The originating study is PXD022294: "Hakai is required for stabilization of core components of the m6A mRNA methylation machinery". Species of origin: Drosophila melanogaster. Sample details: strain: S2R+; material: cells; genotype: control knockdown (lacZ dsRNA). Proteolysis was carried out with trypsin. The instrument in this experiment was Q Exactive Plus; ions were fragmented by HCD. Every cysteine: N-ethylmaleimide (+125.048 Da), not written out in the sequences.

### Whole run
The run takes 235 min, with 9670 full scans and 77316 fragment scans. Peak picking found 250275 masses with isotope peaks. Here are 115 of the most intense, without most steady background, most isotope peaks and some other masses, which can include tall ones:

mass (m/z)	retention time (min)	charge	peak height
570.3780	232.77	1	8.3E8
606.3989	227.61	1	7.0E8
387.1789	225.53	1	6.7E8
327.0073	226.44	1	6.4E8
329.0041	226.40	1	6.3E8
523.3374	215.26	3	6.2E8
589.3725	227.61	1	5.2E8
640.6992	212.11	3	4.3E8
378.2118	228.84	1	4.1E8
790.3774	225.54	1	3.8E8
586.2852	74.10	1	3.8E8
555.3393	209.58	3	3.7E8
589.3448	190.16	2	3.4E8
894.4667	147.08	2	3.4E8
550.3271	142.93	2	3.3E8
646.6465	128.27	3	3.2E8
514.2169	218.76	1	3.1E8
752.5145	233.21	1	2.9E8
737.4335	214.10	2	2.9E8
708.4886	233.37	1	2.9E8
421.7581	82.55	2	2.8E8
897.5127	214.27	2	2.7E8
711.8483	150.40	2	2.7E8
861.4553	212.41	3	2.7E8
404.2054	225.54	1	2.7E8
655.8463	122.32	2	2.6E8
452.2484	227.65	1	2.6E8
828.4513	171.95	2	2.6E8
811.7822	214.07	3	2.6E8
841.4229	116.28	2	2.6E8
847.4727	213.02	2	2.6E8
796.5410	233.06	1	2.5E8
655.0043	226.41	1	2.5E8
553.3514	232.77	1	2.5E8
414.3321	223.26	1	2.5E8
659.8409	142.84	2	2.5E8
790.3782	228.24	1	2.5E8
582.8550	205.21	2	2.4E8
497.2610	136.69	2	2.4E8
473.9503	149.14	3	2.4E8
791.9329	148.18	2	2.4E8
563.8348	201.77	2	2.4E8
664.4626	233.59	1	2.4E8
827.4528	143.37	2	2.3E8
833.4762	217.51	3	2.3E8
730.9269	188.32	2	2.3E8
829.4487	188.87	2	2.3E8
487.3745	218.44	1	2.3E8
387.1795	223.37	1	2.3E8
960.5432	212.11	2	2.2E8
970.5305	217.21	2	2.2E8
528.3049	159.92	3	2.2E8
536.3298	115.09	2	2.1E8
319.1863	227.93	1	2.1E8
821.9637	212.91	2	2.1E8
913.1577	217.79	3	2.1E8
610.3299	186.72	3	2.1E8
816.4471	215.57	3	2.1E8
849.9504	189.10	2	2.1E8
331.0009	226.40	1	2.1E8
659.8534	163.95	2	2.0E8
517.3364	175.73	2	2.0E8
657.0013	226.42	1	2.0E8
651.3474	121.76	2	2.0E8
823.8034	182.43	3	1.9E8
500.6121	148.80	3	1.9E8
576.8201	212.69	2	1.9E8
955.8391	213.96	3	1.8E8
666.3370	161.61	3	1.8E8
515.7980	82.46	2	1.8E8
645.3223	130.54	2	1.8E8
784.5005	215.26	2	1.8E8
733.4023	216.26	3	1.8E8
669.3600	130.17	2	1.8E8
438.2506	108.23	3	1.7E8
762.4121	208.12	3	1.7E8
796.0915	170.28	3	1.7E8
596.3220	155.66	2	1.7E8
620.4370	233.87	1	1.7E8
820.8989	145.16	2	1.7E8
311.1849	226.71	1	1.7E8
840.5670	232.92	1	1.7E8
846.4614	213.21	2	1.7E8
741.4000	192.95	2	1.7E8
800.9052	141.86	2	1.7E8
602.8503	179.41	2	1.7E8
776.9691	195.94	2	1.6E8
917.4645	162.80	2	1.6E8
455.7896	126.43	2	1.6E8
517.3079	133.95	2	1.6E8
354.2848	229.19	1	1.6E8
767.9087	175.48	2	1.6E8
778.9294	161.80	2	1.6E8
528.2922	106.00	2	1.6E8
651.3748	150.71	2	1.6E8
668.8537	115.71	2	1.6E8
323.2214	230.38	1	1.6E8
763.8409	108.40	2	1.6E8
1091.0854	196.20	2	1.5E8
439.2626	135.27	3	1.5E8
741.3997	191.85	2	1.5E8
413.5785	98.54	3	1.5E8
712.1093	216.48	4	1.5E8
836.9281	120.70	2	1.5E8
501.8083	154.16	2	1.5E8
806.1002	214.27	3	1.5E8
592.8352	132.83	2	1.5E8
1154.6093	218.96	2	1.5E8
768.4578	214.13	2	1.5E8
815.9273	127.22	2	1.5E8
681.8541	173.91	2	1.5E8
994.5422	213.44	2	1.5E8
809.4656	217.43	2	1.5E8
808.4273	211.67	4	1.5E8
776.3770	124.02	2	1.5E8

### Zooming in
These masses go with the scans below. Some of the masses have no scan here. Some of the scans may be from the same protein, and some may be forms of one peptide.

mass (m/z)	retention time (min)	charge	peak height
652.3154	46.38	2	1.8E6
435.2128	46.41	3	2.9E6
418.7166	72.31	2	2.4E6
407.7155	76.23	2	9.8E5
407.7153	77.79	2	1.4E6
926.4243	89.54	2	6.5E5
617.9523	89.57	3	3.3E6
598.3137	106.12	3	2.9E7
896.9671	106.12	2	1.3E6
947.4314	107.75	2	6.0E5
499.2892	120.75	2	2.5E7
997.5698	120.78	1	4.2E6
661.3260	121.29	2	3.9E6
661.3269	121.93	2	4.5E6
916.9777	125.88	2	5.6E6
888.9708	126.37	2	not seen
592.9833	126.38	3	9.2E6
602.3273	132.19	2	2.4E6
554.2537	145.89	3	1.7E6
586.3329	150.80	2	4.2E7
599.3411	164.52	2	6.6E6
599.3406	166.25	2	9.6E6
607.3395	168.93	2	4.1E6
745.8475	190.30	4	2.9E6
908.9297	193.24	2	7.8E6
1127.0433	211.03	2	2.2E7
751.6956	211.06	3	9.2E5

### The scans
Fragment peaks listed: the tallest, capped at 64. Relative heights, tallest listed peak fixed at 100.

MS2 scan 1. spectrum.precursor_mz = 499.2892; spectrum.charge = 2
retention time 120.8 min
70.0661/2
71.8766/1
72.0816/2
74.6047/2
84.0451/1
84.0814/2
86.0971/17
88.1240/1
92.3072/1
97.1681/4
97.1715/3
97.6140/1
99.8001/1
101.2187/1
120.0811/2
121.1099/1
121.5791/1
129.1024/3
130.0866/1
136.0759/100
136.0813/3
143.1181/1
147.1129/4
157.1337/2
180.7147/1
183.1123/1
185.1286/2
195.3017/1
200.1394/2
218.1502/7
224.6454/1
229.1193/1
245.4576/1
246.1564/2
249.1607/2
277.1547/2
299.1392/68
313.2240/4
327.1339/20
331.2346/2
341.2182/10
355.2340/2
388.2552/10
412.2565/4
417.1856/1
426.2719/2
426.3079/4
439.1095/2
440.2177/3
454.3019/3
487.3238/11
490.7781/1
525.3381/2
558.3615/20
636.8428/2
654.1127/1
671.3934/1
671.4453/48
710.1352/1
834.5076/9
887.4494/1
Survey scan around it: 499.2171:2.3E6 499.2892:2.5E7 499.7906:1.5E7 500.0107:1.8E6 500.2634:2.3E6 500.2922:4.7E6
What each peak is:
y1+: 147.11
y2+: 218.15
y3+: 331.23
y4+: 388.26
y5+: 487.32
y6+: 558.36
y7+: 671.45
y8+: 834.51
b2+: 327.13
b3+: 440.22
y1-H2O+: 129.10
y1-NH3+: 130.09
y2-H2O+: 200.14
y3-H2O+: 313.22
a2+: 299.14
precursor-NH3++: 490.78
LA-CO internal: 157.13
LA internal: 185.13
YL-CO internal: 249.16
YL internal: 277.15
LAVG internal: 341.22
imm V: 72.08
imm K-NH3: 84.08
imm L/I: 86.10
imm Y: 136.08
Assignment: YYLAVGIAK
Chance of being right: 99%
From: Splicing factor 3B subunit 3 (Sf3b3, Q9W0M7)

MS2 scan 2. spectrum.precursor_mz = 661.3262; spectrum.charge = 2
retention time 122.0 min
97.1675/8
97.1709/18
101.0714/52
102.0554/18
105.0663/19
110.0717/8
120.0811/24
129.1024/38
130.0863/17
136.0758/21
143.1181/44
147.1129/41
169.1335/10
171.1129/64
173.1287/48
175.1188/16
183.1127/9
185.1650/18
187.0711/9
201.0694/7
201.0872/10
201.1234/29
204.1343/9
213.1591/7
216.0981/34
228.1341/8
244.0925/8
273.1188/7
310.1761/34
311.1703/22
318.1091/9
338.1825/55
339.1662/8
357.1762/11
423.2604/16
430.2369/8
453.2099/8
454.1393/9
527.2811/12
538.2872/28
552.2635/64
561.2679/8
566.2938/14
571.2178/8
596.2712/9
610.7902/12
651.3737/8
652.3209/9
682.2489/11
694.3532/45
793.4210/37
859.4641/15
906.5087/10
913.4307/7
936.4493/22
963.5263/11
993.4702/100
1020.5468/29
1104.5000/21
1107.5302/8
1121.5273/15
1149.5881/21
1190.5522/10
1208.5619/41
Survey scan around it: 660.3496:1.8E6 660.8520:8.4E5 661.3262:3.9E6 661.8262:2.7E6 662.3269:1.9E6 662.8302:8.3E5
What each peak is:
y1+: 147.11
y2+: 310.18
y3+: 423.26
y4+: 538.29
y5+: 651.37
y7+: 936.45
y8+: 993.47
y9+: 1121.53
y9++: 561.27
y10+: 1208.56
b2+: 201.12
y1-H2O+: 129.10
y1-NH3+: 130.09
y9-NH3+: 1104.50
y9-H2O++: 552.26
y10-H2O+: 1190.55
y10-NH3++: 596.27
b2-H2O+: 183.11
b3-H2O+: 311.17
a2+: 173.13
precursor-H2O++: 652.32
SQ internal: 216.10
SQG internal: 273.12
imm Q: 101.07
imm Y: 136.08
Assignment: ISQGGCIDIYK
Chance of being right: 99%
From: Splicing factor 3B subunit 3 (Sf3b3, Q9W0M7)
Apparently also in the isolation window: VAEGGLVQLDYR, charge 2, m/z 660.35; its peaks: b2+ 171.11, y1+ 175.12, y2+ 338.18, b4+ 357.18, y3+ 453.21, b6+ 527.28, y4+ 566.29, y5+ 694.35, y6+ 793.42, y7+ 906.51, y8+ 963.53, y9+ 1020.55, y10+ 1149.59

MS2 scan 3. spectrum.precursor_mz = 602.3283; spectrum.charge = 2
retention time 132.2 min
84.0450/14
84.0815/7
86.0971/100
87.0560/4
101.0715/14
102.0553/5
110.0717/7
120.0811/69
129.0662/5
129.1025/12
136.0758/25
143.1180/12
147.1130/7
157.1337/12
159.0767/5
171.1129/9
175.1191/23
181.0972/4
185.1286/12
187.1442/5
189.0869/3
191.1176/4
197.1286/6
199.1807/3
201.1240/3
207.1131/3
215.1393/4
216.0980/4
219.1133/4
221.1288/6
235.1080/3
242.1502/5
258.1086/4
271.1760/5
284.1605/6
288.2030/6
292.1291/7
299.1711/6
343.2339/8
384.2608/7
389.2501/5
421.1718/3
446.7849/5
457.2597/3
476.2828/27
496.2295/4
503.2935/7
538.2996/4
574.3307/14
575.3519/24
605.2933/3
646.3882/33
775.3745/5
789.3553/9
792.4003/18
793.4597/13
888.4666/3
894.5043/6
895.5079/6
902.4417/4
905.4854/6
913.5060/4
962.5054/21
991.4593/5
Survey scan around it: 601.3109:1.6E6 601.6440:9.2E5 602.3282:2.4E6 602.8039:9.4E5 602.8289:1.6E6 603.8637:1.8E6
What each peak is:
y1+: 175.12
y2+: 288.20
y4+: 503.29
y5+: 574.33
y6+: 792.40
y7+: 905.49
y8+: 962.51
y9++: 538.30
b2+: 129.07
b3+: 242.15
b4+: 299.17
y2-NH3+: 271.18
y6-NH3+: 775.37
a2+: 101.07
imm Q-NH3: 84.05
imm L/I: 86.10
Assignment: AGLGLW[Dioxidation]ASQIR
Chance of being right: 90%
From: Splicing factor 3B subunit 3 (Sf3b3, Q9W0M7)

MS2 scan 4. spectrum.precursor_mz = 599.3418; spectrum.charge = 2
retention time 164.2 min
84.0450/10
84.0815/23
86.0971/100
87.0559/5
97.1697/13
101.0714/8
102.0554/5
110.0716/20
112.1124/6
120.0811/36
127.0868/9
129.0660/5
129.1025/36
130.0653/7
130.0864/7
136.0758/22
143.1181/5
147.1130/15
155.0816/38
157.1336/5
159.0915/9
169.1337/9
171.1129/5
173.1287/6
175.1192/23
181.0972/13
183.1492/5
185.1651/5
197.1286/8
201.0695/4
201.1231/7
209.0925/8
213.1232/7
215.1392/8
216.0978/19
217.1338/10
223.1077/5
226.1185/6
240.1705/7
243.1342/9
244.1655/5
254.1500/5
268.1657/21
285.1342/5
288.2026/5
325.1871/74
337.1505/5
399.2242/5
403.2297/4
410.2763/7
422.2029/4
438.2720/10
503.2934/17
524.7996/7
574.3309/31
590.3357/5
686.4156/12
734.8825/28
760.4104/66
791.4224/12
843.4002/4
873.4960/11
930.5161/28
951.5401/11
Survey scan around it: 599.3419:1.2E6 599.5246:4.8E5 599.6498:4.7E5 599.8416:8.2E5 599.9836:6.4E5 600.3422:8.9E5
Compared with scan 3, this peptide measures about 5.97 Da lighter. The peaks in common include that scan's y1+, y2+, y4+ and y5+.
What each peak is:
y1+: 175.12
y2+: 288.20
y4+: 503.29
y5+: 574.33
y6+: 760.41
y7+: 873.50
y8+: 930.52
b2+: 155.08
b3+: 268.17
b4+: 325.19
b5+: 438.27
a2+: 127.09
a3+: 240.17
a5+: 410.28
precursor-H2O++: 590.34
GL-CO internal: 143.12
GL internal: 171.11
SQ internal: 216.10
imm Q-NH3: 84.05
imm L/I: 86.10
imm Q: 101.07
imm W: 159.09
Assignment: [Delta:H(2)C(2)]-AGLGLWASQIR
Chance of being right: 85%
Other contenders: none of these (confidence 15%)
From: Splicing factor 3B subunit 3 (Sf3b3, Q9W0M7)

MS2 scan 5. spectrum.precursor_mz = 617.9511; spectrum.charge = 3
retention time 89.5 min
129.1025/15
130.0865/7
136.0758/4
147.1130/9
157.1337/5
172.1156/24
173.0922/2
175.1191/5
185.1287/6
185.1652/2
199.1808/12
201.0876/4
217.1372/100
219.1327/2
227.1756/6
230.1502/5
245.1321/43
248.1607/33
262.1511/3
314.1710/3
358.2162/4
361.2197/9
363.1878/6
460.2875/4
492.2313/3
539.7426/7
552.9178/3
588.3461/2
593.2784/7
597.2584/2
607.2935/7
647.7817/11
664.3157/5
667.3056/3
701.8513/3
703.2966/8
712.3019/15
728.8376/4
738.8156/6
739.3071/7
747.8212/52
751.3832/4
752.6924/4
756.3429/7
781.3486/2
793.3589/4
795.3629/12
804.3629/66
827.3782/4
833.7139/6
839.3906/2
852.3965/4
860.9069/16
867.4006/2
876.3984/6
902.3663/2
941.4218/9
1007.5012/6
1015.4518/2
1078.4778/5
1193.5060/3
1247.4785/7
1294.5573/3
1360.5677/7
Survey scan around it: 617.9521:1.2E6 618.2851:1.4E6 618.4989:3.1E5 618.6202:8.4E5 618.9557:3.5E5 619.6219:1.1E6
What each peak is:
y1+: 147.11
y2+: 248.16
y3+: 363.19
y4+: 492.23
y5+: 593.28
y6+: 756.34
y7+: 827.38
y8+: 941.42
y9+: 1078.48
y9++: 539.74
y10+: 1193.51
y10++: 597.26
y11+: 1294.56
y11++: 647.78
y12++: 712.30
y13++: 747.82
y14++: 804.36
y15++: 860.91
b2+: 245.13
b3+: 358.22
y1-H2O+: 129.10
y1-NH3+: 130.09
y2-H2O+: 230.15
y3-H2O++: 173.09
y12-H2O++: 703.30
y13-H2O++: 738.82
y14-H2O++: 795.36
y15-NH3++: 852.40
a2+: 217.14
IA-CO internal: 157.13
IA internal: 185.13
LI-CO internal: 199.18
AE internal: 201.09
LI internal: 227.18
IAE internal: 314.17
imm Y: 136.08
Assignment: MLIAETDHNAYTEDTK
Chance of being right: 99%
From: Splicing factor 3B subunit 3 (Sf3b3, Q9W0M7)

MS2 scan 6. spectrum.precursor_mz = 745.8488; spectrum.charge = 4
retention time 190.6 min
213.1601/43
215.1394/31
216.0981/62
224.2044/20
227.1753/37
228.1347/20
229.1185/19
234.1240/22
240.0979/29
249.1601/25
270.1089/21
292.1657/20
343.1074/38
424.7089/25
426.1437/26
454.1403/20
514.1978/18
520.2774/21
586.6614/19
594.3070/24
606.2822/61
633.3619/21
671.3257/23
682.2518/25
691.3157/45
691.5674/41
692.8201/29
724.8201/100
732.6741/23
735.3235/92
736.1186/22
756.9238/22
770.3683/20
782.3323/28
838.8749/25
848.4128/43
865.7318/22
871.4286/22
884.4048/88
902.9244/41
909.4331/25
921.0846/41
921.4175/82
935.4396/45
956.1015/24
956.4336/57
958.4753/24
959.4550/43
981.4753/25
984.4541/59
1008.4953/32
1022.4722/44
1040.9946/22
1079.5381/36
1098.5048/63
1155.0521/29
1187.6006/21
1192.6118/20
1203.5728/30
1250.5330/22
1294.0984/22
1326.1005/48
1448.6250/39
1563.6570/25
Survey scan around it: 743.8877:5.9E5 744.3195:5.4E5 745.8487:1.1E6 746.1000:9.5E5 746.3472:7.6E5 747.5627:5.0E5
What each peak is:
y4+: 606.28
y5+: 735.32
y6+: 848.41
y6++: 424.71
y7+: 935.44
y8+: 1022.47
y9+: 1250.53
y11+: 1448.63
y11++: 724.82
y12+: 1563.66
y12++: 782.33
y13++: 838.87
y14++: 902.92
y15++: 984.45
y16++: 1040.99
y17++: 1098.50
y17+++: 732.67
y18++: 1155.05
y18+++: 770.37
y21++: 1326.10
y21+++: 884.40
y23+++: 956.10
y5-CH4SO+: 671.33
y8-CH4SO+: 958.48
y11-CH4SO++: 692.82
y21-CH4SO++: 1294.10
SQ internal: 216.10
ID internal: 229.12
YK internal: 292.17
GGC internal: 343.11
GCID internal: 514.20
DIYK internal: 520.28
y23+++ M+1: 956.43
Assignment: ISQGGCIDIYKIDPTCSSLEFM[Oxidation]HR picked at isotope +1
Chance of being right: 98%
From: Splicing factor 3B subunit 3 (Sf3b3, Q9W0M7)

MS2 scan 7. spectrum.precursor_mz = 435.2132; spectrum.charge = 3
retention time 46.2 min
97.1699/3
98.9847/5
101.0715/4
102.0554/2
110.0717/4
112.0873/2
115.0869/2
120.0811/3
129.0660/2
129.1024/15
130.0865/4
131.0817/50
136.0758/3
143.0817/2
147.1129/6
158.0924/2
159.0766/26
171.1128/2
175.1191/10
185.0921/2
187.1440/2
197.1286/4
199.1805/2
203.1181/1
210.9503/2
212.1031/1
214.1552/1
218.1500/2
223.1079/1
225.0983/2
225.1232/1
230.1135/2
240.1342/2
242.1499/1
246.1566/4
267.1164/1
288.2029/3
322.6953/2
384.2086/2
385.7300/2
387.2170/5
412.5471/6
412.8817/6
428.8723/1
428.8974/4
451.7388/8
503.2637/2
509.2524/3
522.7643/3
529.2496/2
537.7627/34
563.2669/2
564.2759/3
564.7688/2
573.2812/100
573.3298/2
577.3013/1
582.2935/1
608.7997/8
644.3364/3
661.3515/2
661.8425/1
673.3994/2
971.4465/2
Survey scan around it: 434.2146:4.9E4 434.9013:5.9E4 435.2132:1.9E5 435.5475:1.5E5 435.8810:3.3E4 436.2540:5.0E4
What each peak is:
y1+: 175.12
y2+: 246.16
y5++: 322.70
y6++: 387.22
y7++: 451.74
y8++: 509.25
y9++: 537.76
y10++: 573.28
y11++: 608.80
b2+: 159.08
b3+: 230.11
y1-NH3+: 158.09
y9-NH3++: 529.25
y10-H2O++: 564.28
y10-NH3++: 564.77
b3-H2O+: 212.10
a2+: 131.08
AG-CO internal: 101.07
AA-CO internal: 115.09
AG internal: 129.07
AA internal: 143.08
imm E: 102.06
imm R-NH3: 112.09
Assignment: SAAGDEERELAR
Chance of being right: 99%
From: Splicing factor 3B subunit 3 (Sf3b3, Q9W0M7)

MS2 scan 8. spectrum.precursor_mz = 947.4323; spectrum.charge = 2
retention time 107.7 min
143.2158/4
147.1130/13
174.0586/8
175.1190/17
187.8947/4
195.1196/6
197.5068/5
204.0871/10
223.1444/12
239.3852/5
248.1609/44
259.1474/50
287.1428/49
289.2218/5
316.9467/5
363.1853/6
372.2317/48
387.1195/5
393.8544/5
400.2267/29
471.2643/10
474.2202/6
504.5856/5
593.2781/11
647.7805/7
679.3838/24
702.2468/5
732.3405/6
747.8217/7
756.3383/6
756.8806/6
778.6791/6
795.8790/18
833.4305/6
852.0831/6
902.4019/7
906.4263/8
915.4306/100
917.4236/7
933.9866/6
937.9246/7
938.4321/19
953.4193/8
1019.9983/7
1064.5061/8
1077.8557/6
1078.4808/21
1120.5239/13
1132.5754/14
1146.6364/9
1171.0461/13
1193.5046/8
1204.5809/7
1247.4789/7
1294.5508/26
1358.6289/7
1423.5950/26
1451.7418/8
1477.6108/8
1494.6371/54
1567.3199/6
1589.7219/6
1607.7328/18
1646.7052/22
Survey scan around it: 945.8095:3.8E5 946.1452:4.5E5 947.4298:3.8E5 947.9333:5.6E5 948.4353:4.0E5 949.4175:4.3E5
Compared with scan 5, the neutral mass is about 42.02 Da heavier. Shared peaks include scan 5's y3+, y5+, y6+, y9+, y10+, y11+, y11++ and y13++. Shifted by that mass: that scan's b2+ to 287.14, b3+ to 400.23.
What each peak is:
y1+: 147.11
y2+: 248.16
y3+: 363.19
y5+: 593.28
y6+: 756.34
y9+: 1078.48
y10+: 1193.50
y11+: 1294.55
y11++: 647.78
y12+: 1423.60
y13+: 1494.64
y13++: 747.82
y14+: 1607.73
b1+: 174.06
b2+: 287.14
b3+: 400.23
b4+: 471.26
b14+: 1646.71
y4-H2O+: 474.22
y13-NH3+: 1477.61
y14-H2O+: 1589.72
b2-CH4SO+: 223.14
a2+: 259.15
a3+: 372.23
precursor-CH4SO++: 915.43
precursor-H2O++: 938.43
Assignment: [Delta:H(2)C(2)]-M[Oxidation]LIAETDHNAYTEDTK
Chance of being right: 90%
From: Splicing factor 3B subunit 3 (Sf3b3, Q9W0M7)

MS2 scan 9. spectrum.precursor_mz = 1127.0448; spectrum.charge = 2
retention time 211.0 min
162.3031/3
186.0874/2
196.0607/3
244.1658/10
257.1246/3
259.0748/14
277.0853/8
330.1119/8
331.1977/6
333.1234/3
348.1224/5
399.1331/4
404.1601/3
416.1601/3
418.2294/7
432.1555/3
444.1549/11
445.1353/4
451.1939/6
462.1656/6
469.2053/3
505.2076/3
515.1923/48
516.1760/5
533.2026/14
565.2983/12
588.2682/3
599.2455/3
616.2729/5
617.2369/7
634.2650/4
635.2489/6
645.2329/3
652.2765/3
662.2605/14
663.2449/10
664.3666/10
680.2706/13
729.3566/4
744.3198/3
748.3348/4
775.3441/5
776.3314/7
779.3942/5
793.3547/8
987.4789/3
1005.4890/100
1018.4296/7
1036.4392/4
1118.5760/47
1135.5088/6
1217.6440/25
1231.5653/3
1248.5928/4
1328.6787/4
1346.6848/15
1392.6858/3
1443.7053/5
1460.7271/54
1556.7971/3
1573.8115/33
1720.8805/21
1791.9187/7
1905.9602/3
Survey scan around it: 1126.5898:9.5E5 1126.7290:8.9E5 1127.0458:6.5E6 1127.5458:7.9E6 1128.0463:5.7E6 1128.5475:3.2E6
What each peak is:
y2+: 244.17
y3+: 331.20
y4+: 418.23
y5+: 565.30
y6+: 664.37
y7+: 779.39
y9+: 1005.49
y10+: 1118.58
y11+: 1217.64
y12+: 1346.68
y13+: 1460.73
y14+: 1573.81
y15+: 1720.88
y16+: 1791.92
y17+: 1905.96
b2+: 277.09
b3+: 348.12
b4+: 462.17
b5+: 533.20
b6+: 680.27
b7+: 793.35
b9+: 1036.44
b10+: 1135.51
b11+: 1248.59
y9-H2O+: 987.48
y12-H2O+: 1328.68
y13-NH3+: 1443.71
y14-NH3+: 1556.80
b2-H2O+: 259.07
b3-H2O+: 330.11
b4-H2O+: 444.15
b4-NH3+: 445.14
b5-CH4SO+: 469.21
b5-H2O+: 515.19
b5-NH3+: 516.18
b6-CH4SO+: 616.27
b6-H2O+: 662.26
b6-NH3+: 663.24
b7-CH4SO+: 729.36
b7-H2O+: 775.34
b7-NH3+: 776.33
b9-H2O+: 1018.43
b11-NH3+: 1231.57
a5+: 505.21
a6+: 652.28
AN internal: 186.09
ANA internal: 257.12
M[Oxidation]AN internal: 333.12
M[Oxidation]ANA internal: 404.16
PEDVF internal: 588.27
Assignment: EM[Oxidation]ANAFINEVLPEDVFSSPK
Chance of being right: 99%
From: Splicing factor 3B subunit 3 (Sf3b3, Q9W0M7)

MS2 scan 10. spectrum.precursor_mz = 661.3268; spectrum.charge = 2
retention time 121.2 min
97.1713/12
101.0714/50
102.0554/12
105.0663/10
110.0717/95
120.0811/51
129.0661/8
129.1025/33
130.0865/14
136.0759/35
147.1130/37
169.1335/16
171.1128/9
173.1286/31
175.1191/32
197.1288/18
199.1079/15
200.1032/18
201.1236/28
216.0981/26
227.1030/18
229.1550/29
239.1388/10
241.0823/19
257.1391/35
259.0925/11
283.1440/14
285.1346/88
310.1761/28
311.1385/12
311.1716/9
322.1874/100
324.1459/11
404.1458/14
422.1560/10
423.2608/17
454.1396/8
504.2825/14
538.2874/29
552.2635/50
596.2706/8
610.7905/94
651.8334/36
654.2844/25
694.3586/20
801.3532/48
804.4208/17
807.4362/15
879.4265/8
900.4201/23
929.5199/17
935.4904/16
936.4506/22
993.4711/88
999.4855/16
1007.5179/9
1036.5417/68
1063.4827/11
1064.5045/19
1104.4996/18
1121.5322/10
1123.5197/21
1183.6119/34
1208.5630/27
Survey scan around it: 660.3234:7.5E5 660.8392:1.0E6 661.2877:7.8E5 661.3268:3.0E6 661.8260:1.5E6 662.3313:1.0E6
The same precursor as scan 2. The peaks in common include scan 2's y1+, y2+, y3+, y4+, y7+, y8+, y9+ and y10+.
What each peak is:
y1+: 147.11
y2+: 310.18
y3+: 423.26
y4+: 538.29
y6+: 879.43
y7+: 936.45
y8+: 993.47
y9+: 1121.53
y10+: 1208.56
b2+: 201.12
y1-H2O+: 129.10
y1-NH3+: 130.09
y9-NH3+: 1104.50
y9-H2O++: 552.26
y10-NH3++: 596.27
b3-H2O+: 311.17
a2+: 173.13
imm Q: 101.07
imm Y: 136.08
Assignment: ISQGGCIDIYK
Chance of being right: 99%
From: Splicing factor 3B subunit 3 (Sf3b3, Q9W0M7)

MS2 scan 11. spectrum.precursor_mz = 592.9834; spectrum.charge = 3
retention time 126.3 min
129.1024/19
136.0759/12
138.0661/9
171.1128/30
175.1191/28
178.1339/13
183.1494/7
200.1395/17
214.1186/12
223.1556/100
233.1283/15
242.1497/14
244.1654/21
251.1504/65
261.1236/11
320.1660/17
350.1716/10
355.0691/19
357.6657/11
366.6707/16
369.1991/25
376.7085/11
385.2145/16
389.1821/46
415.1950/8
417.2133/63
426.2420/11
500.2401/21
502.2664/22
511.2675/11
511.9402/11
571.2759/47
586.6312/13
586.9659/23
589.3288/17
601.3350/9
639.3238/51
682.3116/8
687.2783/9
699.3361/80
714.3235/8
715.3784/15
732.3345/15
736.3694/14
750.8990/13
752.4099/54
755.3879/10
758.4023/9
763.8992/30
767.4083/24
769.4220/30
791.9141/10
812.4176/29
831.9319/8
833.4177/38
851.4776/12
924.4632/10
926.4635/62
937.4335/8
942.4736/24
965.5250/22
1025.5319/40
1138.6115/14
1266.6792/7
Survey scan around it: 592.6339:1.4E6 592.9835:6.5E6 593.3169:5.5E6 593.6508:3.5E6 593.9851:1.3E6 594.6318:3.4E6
What each peak is:
y1+: 175.12
y3+: 369.20
y4+: 500.24
y5+: 571.28
y6+: 699.34
y6++: 350.17
y7+: 812.42
y8+: 926.46
y9+: 1025.53
y10+: 1138.61
y11+: 1266.68
y12++: 715.38
y13++: 763.90
b2+: 251.15
b4+: 511.27
b5+: 639.32
b5++: 320.17
b6+: 752.41
b6++: 376.71
b7+: 851.48
b7++: 426.24
b8+: 965.53
y6-NH3+: 682.31
y13-NH3++: 755.39
a2+: 223.16
VN internal: 214.12
PY-CO internal: 233.13
QI internal: 242.15
PY internal: 261.12
PYQ internal: 389.18
IPYQ internal: 502.27
PYQIV internal: 601.34
imm Y: 136.08
Assignment: HIPYQIVNIQAMGHR
Chance of being right: 99%
From: Splicing factor 3B subunit 3 (Sf3b3, Q9W0M7)

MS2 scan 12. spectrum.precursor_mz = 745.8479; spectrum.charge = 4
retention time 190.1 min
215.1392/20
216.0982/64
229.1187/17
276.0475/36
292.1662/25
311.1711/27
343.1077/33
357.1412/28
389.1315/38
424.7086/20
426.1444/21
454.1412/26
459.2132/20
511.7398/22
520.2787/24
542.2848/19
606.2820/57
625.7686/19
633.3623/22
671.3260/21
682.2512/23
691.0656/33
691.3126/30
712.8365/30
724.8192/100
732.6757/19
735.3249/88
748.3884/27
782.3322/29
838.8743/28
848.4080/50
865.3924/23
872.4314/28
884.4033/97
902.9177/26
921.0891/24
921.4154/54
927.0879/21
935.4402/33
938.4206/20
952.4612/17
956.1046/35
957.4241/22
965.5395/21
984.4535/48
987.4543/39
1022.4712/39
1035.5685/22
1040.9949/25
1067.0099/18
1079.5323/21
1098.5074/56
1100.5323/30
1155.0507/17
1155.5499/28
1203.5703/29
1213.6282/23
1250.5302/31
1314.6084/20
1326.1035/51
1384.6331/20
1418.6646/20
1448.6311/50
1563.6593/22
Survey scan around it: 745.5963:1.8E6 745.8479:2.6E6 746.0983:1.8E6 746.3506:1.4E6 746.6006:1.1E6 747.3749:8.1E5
What each peak is:
y3+: 459.21
y4+: 606.28
y5+: 735.32
y6+: 848.41
y6++: 424.71
y7+: 935.44
y8+: 1022.47
y8++: 511.74
y9+: 1250.53
y9++: 625.77
y11+: 1448.63
y11++: 724.82
y12+: 1563.66
y12++: 782.33
y13++: 838.87
y14++: 902.92
y15++: 984.45
y16++: 1040.99
y17++: 1098.51
y17+++: 732.68
y18++: 1155.05
y20+++: 865.39
y21++: 1326.10
y21+++: 884.40
y22+++: 927.09
y23+++: 956.10
y4-CH4SO+: 542.28
y5-CH4SO+: 671.33
y11-CH4SO+: 1384.63
b3-H2O+: 311.17
SQ internal: 216.10
ID internal: 229.12
YK internal: 292.17
GGC internal: 343.11
DIYK internal: 520.28
y18++ M+1: 1155.55
Assignment: ISQGGCIDIYKIDPTCSSLEFM[Oxidation]HR picked at isotope +1
Chance of being right: 95%
From: Splicing factor 3B subunit 3 (Sf3b3, Q9W0M7)

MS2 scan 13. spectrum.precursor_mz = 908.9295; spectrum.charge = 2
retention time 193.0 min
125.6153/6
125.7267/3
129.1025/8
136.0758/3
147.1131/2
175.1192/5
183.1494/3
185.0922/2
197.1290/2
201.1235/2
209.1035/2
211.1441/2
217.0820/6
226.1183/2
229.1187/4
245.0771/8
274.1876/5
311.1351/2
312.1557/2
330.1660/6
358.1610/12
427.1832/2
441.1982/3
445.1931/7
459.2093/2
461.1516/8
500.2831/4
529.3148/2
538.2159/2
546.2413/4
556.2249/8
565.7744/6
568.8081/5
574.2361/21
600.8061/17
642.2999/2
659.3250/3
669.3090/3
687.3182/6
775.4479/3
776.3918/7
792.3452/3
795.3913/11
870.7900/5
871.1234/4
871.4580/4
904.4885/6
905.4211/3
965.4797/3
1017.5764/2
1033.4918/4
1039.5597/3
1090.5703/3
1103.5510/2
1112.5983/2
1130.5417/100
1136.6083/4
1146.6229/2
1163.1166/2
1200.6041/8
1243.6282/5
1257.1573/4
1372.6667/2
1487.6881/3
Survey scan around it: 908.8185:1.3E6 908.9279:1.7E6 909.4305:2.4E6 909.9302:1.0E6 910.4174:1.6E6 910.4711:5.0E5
What each peak is:
y1+: 175.12
y6+: 792.35
y9+: 1033.49
y10+: 1130.54
y10++: 565.77
y11+: 1243.63
y12+: 1372.67
y13+: 1487.69
b2+: 217.08
b3+: 330.17
b4+: 445.19
b5+: 574.24
b6+: 687.32
b3-H2O+: 312.16
b4-H2O+: 427.18
b5-H2O+: 556.22
b6-H2O+: 669.31
a5+: 546.24
a6+: 659.33
IP-CO internal: 183.15
DI-CO internal: 201.12
IP internal: 211.14
PGA internal: 226.12
DI internal: 229.12
DE internal: 245.08
IDE internal: 358.16
Assignment: TDIDEIPGALCGFQGR
Chance of being right: 99%
From: Splicing factor 3B subunit 3 (Sf3b3, Q9W0M7)

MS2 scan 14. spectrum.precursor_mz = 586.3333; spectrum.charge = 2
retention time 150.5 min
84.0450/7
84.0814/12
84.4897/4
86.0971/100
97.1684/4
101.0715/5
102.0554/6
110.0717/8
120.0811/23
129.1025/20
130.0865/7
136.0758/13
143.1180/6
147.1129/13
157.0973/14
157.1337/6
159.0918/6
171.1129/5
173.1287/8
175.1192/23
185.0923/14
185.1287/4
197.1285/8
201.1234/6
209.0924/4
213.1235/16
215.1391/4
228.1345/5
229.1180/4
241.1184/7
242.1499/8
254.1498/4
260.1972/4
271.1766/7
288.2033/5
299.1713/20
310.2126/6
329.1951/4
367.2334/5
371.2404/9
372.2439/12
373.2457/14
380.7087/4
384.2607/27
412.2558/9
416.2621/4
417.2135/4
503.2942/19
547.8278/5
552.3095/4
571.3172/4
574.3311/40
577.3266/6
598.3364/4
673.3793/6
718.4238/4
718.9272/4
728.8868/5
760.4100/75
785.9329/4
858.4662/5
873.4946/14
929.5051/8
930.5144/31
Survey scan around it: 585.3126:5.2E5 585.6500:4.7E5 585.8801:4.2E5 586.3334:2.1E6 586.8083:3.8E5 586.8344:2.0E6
Against scan 4, the neutral mass is about 26.02 Da lighter. Shared peaks include scan 4's y1+, y2+, y4+, y5+, y6+, y7+ and y8+. Moved by the same mass: scan 4's b3+ to 242.15, b4+ to 299.17, b5+ to 412.26.
What each peak is:
y1+: 175.12
y2+: 288.20
y3+: 416.26
y4+: 503.29
y5+: 574.33
y6+: 760.41
y6++: 380.71
y7+: 873.49
y8+: 930.51
b3+: 242.15
b4+: 299.17
b5+: 412.26
b6+: 598.34
y2-NH3+: 271.18
a2+: 101.07
a5+: 384.26
precursor-H2O++: 577.33
GL-CO internal: 143.12
GL internal: 171.11
GLG internal: 228.13
imm Q-NH3: 84.05
imm L/I: 86.10
imm W: 159.09
Assignment: AGLGLWASQIR
Chance of being right: 99%
From: Splicing factor 3B subunit 3 (Sf3b3, Q9W0M7)

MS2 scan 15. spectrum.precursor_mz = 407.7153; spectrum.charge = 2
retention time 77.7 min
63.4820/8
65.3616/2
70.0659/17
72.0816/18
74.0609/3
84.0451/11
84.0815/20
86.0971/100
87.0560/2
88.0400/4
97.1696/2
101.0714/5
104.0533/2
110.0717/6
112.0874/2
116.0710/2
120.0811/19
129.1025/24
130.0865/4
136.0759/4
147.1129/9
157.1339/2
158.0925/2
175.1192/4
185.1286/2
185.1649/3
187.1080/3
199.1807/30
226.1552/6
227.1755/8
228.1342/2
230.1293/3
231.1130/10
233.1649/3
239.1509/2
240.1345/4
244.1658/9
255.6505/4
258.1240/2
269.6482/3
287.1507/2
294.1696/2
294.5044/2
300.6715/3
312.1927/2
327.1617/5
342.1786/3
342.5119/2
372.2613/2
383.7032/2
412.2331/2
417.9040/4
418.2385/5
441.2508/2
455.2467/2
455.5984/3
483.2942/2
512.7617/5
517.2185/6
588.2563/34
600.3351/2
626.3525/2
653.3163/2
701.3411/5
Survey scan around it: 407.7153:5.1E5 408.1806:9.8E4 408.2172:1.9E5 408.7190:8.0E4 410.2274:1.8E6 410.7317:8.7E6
What each peak is:
y1+: 175.12
y4+: 517.22
y5+: 588.26
y6+: 701.34
b2+: 227.18
y1-NH3+: 158.09
a2+: 199.18
LA-CO internal: 157.13
LA internal: 185.13
imm L/I: 86.10
imm R-NH3: 112.09
Assignment: LLAGCGR
Chance of being right: 95%
From: Splicing factor 3B subunit 3 (Sf3b3, Q9W0M7)

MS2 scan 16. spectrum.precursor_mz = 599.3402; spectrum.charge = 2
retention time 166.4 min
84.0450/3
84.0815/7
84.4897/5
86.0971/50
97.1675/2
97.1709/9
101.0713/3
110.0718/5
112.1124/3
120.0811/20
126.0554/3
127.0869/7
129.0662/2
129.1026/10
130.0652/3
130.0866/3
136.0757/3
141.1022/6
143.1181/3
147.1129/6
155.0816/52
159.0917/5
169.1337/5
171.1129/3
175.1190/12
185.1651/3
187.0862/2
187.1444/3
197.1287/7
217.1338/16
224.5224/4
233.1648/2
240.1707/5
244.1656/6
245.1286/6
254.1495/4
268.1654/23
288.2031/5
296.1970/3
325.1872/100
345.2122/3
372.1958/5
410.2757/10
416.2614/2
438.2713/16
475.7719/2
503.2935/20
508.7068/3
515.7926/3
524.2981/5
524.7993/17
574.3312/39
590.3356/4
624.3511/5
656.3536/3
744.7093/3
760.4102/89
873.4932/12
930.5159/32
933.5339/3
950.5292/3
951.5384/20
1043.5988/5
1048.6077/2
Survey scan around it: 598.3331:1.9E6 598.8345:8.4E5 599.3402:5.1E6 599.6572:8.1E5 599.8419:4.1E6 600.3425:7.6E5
Same precursor as scan 4, but 2 min later. The peaks in common include scan 4's b5+, y1+, y2+, y4+, y5+, y6+, y7+ and y8+.
What each peak is:
y1+: 175.12
y2+: 288.20
y3+: 416.26
y4+: 503.29
y5+: 574.33
y6+: 760.41
y7+: 873.49
y8+: 930.52
y9+: 1043.60
b2+: 155.08
b3+: 268.17
b4+: 325.19
b5+: 438.27
b6+: 624.35
y6-NH3++: 372.20
a2+: 127.09
a3+: 240.17
a5+: 410.28
precursor-H2O++: 590.34
GL-CO internal: 143.12
GL internal: 171.11
imm Q-NH3: 84.05
imm L/I: 86.10
imm Q: 101.07
imm W: 159.09
Assignment: [Delta:H(2)C(2)]-AGLGLWASQIR
Chance of being right: 90%
From: Splicing factor 3B subunit 3 (Sf3b3, Q9W0M7)

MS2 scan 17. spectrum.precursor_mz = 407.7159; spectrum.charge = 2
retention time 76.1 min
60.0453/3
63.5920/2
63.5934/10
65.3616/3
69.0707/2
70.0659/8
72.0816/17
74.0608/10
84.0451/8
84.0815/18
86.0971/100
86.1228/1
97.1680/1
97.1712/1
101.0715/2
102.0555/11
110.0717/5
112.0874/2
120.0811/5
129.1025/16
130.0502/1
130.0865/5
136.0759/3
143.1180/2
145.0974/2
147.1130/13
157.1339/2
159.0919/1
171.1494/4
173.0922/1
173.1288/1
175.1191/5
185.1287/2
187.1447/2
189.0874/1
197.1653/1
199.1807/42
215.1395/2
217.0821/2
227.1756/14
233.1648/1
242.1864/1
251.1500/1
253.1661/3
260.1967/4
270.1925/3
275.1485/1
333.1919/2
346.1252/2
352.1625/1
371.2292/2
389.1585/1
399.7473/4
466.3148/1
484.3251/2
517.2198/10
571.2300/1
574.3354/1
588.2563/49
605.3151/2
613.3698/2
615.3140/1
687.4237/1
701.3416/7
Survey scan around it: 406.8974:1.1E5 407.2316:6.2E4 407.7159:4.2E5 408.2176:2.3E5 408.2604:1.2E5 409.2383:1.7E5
Same precursor as scan 15, but 2 min earlier. Shared peaks include scan 15's b2+, y1+, y4+, y5+ and y6+.
What each peak is:
y1+: 175.12
y4+: 517.22
y5+: 588.26
y6+: 701.34
b2+: 227.18
y5-NH3+: 571.23
a2+: 199.18
LA-CO internal: 157.13
LA internal: 185.13
imm L/I: 86.10
imm R-NH3: 112.09
Assignment: LLAGCGR
Chance of being right: 95%
From: Splicing factor 3B subunit 3 (Sf3b3, Q9W0M7)

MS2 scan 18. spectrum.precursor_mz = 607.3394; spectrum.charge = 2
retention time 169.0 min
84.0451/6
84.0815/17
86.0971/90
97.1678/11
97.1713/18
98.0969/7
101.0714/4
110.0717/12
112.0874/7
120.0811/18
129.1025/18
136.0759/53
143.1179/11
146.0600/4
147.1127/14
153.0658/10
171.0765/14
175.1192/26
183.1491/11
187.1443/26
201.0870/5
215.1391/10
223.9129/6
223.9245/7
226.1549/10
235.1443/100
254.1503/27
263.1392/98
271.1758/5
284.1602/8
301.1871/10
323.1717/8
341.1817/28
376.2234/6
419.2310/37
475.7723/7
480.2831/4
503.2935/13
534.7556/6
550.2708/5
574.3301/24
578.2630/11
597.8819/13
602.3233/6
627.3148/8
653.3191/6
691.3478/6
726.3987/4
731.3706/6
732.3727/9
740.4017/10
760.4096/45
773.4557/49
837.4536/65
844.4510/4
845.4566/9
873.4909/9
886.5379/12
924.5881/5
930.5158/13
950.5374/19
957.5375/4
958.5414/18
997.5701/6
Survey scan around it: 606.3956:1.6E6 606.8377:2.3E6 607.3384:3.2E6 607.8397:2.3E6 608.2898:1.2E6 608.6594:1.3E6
Against scan 14, the neutral mass is about 42.01 Da heavier. Recurring here: scan 14's y1+, y4+, y5+, y6+, y7+ and y8+. Moved by the same mass: scan 14's b3+ to 284.16, b4+ to 341.18.
What each peak is:
y1+: 175.12
y4+: 503.29
y5+: 574.33
y6+: 760.41
y7+: 873.49
y8+: 930.52
b2+: 171.08
b3+: 284.16
b4+: 341.18
y2-NH3+: 271.18
b2-H2O+: 153.07
b4-H2O+: 323.17
imm Q-NH3: 84.05
imm L/I: 86.10
imm Q: 101.07
imm R-NH3: 112.09
Assignment: [Acetyl]-AGLGLWASQIR
Chance of being right: 75%
Other contenders: none of these (confidence 25%)
From: Splicing factor 3B subunit 3 (Sf3b3, Q9W0M7), if the peptide is right

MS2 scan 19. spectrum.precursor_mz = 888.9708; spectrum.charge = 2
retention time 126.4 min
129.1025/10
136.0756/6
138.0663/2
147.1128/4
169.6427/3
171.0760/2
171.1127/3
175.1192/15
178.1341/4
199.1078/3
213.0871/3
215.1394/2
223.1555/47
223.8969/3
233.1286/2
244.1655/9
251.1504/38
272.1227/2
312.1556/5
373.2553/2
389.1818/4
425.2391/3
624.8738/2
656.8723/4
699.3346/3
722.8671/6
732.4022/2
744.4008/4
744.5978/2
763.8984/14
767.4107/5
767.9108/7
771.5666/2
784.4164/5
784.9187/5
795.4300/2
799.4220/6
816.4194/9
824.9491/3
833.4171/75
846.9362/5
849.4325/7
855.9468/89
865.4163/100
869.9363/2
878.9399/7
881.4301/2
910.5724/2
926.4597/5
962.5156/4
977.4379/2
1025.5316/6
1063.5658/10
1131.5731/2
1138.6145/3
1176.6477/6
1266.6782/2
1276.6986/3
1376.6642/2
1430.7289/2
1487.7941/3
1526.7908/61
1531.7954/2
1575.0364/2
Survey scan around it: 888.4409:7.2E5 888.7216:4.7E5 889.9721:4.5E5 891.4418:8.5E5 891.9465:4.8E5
Same neutral mass as scan 11, in a different charge state and at about the same time. The peaks in common include that scan's b2+, y1+, y6+, y8+, y9+, y10+, y11+ and y13++.
What each peak is:
y1+: 175.12
y6+: 699.33
y8+: 926.46
y9+: 1025.53
y10+: 1138.61
y11+: 1266.68
y13+: 1526.79
y13++: 763.90
b2+: 251.15
a2+: 223.16
PYQ internal: 389.18
imm Y: 136.08
Assignment: HIPYQIVNIQAMGHR
Chance of being right: 99%
From: Splicing factor 3B subunit 3 (Sf3b3, Q9W0M7)
Apparently also in the isolation window: STTPDVITITTDQGVTK, charge 2, m/z 888.97; its peaks: y1+ 147.11, y8+ 849.43, y9+ 962.52, y10+ 1063.57, y11+ 1176.65, y14+ 1487.79

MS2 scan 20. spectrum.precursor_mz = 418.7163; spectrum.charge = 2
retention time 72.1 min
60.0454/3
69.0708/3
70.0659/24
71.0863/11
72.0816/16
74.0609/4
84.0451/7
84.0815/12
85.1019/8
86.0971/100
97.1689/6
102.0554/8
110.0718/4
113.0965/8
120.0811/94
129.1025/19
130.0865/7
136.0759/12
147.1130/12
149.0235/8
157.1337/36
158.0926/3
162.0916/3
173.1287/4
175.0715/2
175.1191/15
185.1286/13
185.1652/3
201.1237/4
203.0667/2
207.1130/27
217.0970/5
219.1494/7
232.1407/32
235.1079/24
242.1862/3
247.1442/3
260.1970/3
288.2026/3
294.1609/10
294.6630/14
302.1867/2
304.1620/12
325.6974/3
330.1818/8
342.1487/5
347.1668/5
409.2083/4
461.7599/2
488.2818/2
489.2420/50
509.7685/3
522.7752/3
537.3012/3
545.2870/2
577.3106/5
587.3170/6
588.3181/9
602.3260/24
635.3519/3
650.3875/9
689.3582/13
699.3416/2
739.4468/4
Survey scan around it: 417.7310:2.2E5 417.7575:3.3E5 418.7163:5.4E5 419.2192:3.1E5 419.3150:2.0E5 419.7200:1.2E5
What each peak is:
y1+: 175.12
y2+: 232.14
y3+: 347.17
y5+: 489.24
y6+: 602.33
y7+: 689.36
b2+: 235.11
y1-NH3+: 158.09
b2-H2O+: 217.10
b3-H2O+: 330.18
a2+: 207.11
IA-CO internal: 157.13
SI-CO internal: 173.13
IA internal: 185.13
SI internal: 201.12
imm S: 60.05
imm L/I: 86.10
imm F: 120.08
Assignment: FSIAADGR
Chance of being right: 99%
From: Splicing factor 3B subunit 3 (Sf3b3, Q9W0M7)

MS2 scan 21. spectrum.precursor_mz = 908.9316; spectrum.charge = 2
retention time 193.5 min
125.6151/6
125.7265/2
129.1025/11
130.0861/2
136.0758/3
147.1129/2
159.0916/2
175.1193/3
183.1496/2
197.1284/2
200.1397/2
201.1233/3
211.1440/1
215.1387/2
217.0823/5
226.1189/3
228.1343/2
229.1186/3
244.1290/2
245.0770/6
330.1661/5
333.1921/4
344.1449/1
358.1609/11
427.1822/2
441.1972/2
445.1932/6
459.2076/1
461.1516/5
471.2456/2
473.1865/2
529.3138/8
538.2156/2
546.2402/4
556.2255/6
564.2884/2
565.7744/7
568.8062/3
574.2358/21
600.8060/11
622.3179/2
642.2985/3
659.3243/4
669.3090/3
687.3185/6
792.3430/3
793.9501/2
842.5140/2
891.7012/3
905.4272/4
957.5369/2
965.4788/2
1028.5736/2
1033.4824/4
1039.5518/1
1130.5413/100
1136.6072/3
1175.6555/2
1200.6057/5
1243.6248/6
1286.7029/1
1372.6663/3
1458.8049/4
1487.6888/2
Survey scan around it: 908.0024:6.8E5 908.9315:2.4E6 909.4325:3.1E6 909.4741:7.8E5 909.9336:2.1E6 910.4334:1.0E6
Same precursor as scan 13 and at about the same time. The peaks in common include scan 13's y1+, y6+, y9+, y10+, y10++, y11+, y12+ and y13+.
What each peak is:
y1+: 175.12
y5+: 564.29
y6+: 792.34
y7+: 905.43
y9+: 1033.48
y10+: 1130.54
y10++: 565.77
y11+: 1243.62
y11++: 622.32
y12+: 1372.67
y13+: 1487.69
b2+: 217.08
b3+: 330.17
b4+: 445.19
b5+: 574.24
b6+: 687.32
b4-H2O+: 427.18
b5-H2O+: 556.23
b6-H2O+: 669.31
a5+: 546.24
a6+: 659.32
IP-CO internal: 183.15
DI-CO internal: 201.12
IP internal: 211.14
PGA internal: 226.12
DI internal: 229.12
DE internal: 245.08
DID internal: 344.14
IDE internal: 358.16
IDEI internal: 471.25
DIDE internal: 473.19
Assignment: TDIDEIPGALCGFQGR
Chance of being right: 99%
From: Splicing factor 3B subunit 3 (Sf3b3, Q9W0M7)

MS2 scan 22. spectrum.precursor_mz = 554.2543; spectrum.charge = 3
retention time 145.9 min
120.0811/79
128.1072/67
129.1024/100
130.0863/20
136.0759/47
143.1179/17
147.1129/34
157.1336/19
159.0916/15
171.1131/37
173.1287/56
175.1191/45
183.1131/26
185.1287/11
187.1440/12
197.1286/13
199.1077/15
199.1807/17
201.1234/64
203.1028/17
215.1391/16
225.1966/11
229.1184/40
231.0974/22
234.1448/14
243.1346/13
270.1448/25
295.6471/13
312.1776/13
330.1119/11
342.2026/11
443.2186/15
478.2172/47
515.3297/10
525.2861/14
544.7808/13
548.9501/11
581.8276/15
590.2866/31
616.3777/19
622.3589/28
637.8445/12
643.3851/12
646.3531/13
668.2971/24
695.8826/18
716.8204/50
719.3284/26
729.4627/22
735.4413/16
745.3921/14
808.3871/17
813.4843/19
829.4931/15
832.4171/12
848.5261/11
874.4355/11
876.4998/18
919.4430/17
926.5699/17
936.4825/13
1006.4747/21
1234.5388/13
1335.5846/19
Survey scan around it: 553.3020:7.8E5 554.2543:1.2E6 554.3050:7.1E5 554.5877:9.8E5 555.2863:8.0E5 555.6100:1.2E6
What each peak is:
y1+: 175.12
y2+: 312.18
y3+: 443.22
y4+: 590.29
y4++: 295.65
y5+: 719.33
y6+: 832.42
y7+: 919.44
y8+: 1006.47
y9+: 1234.54
y10+: 1335.58
y10++: 668.30
y11++: 716.82
y11+++: 478.22
b2+: 229.12
a2+: 201.12
imm F: 120.08
Assignment: IDPTCSSLEFMHR
Chance of being right: 99%
From: Splicing factor 3B subunit 3 (Sf3b3, Q9W0M7)

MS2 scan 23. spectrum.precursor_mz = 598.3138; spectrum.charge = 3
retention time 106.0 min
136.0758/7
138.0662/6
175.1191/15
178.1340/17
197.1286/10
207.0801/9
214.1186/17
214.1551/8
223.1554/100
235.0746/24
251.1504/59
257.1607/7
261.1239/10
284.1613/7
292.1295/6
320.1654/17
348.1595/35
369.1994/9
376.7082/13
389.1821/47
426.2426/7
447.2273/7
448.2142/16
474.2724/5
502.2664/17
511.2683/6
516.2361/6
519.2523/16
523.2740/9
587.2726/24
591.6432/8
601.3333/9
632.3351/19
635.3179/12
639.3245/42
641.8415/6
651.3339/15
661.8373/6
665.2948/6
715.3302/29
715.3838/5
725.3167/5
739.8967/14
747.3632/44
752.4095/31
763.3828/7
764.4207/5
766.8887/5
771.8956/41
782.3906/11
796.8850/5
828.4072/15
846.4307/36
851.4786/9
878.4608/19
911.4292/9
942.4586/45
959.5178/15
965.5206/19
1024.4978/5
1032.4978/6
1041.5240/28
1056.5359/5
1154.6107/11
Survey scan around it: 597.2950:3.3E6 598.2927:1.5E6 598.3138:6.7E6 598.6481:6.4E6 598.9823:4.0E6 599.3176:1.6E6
Against scan 11, the neutral mass is about 15.99 Da heavier. The peaks in common include scan 11's b5++, b6+, b6++, b7+, b7++, b8+, y1+ and y3+. Moved by the same mass: that scan's y4+ to 516.24, y5+ to 587.27, y6+ to 715.33, y7+ to 828.41, y8+ to 942.46.
What each peak is:
y1+: 175.12
y3+: 369.20
y4+: 516.24
y5+: 587.27
y6+: 715.33
y7+: 828.41
y8+: 942.46
y9+: 1041.52
y10+: 1154.61
y11++: 641.84
y13++: 771.90
b2+: 251.15
b4+: 511.27
b5+: 639.32
b5++: 320.17
b6+: 752.41
b6++: 376.71
b7+: 851.48
b7++: 426.24
b8+: 965.52
y5-CH4SO+: 523.27
y6-CH4SO+: 651.33
y7-CH4SO+: 764.42
y8-CH4SO+: 878.46
y9-NH3+: 1024.50
y13-CH4SO++: 739.90
y13-NH3++: 763.38
a2+: 223.16
VN internal: 214.12
PY internal: 261.12
YQ internal: 292.13
PYQ internal: 389.18
IPYQ internal: 502.27
PYQIV internal: 601.33
imm Y: 136.08
Assignment: HIPYQIVNIQAM[Oxidation]GHR
Chance of being right: 99%
From: Splicing factor 3B subunit 3 (Sf3b3, Q9W0M7)
Apparently also in the isolation window: M[Oxidation]SLVDLAGSER, charge 2, m/z 597.29; its peaks: b2+ 235.07, b3+ 348.16, b4+ 447.23, y4+ 448.21, y5+ 519.25, y6+ 632.34, y7+ 747.36, y8+ 846.43, y9+ 959.52

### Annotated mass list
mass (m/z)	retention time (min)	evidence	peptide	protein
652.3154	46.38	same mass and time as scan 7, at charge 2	SAAGDEERELAR	Sf3b3
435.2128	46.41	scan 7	SAAGDEERELAR	Sf3b3
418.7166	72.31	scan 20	FSIAADGR	Sf3b3
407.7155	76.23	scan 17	LLAGCGR	Sf3b3
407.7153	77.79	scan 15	LLAGCGR	Sf3b3
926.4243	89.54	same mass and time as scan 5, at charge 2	MLIAETDHNAYTEDTK	Sf3b3
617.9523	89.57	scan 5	MLIAETDHNAYTEDTK	Sf3b3
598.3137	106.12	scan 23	HIPYQIVNIQAM[Oxidation]GHR	Sf3b3
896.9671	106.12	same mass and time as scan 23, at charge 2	HIPYQIVNIQAM[Oxidation]GHR	Sf3b3
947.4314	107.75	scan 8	[Delta:H(2)C(2)]-M[Oxidation]LIAETDHNAYTEDTK	Sf3b3
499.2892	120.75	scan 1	YYLAVGIAK	Sf3b3
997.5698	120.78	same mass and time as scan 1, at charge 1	YYLAVGIAK	Sf3b3
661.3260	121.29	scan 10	ISQGGCIDIYK	Sf3b3
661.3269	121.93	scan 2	ISQGGCIDIYK	Sf3b3
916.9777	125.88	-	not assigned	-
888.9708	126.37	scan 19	HIPYQIVNIQAMGHR	Sf3b3
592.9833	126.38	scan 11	HIPYQIVNIQAMGHR	Sf3b3
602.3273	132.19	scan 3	AGLGLW[Dioxidation]ASQIR	Sf3b3
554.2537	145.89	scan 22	IDPTCSSLEFMHR	Sf3b3
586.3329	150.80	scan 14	AGLGLWASQIR	Sf3b3
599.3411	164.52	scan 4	[Delta:H(2)C(2)]-AGLGLWASQIR	Sf3b3
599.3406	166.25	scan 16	[Delta:H(2)C(2)]-AGLGLWASQIR	Sf3b3
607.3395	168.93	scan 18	[Acetyl]-AGLGLWASQIR (uncertain)	Sf3b3, if the peptide is right
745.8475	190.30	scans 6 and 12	ISQGGCIDIYKIDPTCSSLEFM[Oxidation]HR picked at isotope +1	Sf3b3
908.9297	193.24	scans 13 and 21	TDIDEIPGALCGFQGR	Sf3b3
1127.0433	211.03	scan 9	EM[Oxidation]ANAFINEVLPEDVFSSPK	Sf3b3
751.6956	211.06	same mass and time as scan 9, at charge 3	EM[Oxidation]ANAFINEVLPEDVFSSPK	Sf3b3

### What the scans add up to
- Scans 1, 2, 3, 4, 5, 6, 7, 8, 9, 10, 11, 12, 13, 14, 15, 16, 17, 19, 20, 21, 22 and 23: 12 peptides of Splicing factor 3B subunit 3 (Sf3b3, Q9W0M7). These scans cover residues 806-821, 834-876, 905-921, 929-975 and 995-1009 of its 1227 residues. Scan 18 may belong here too.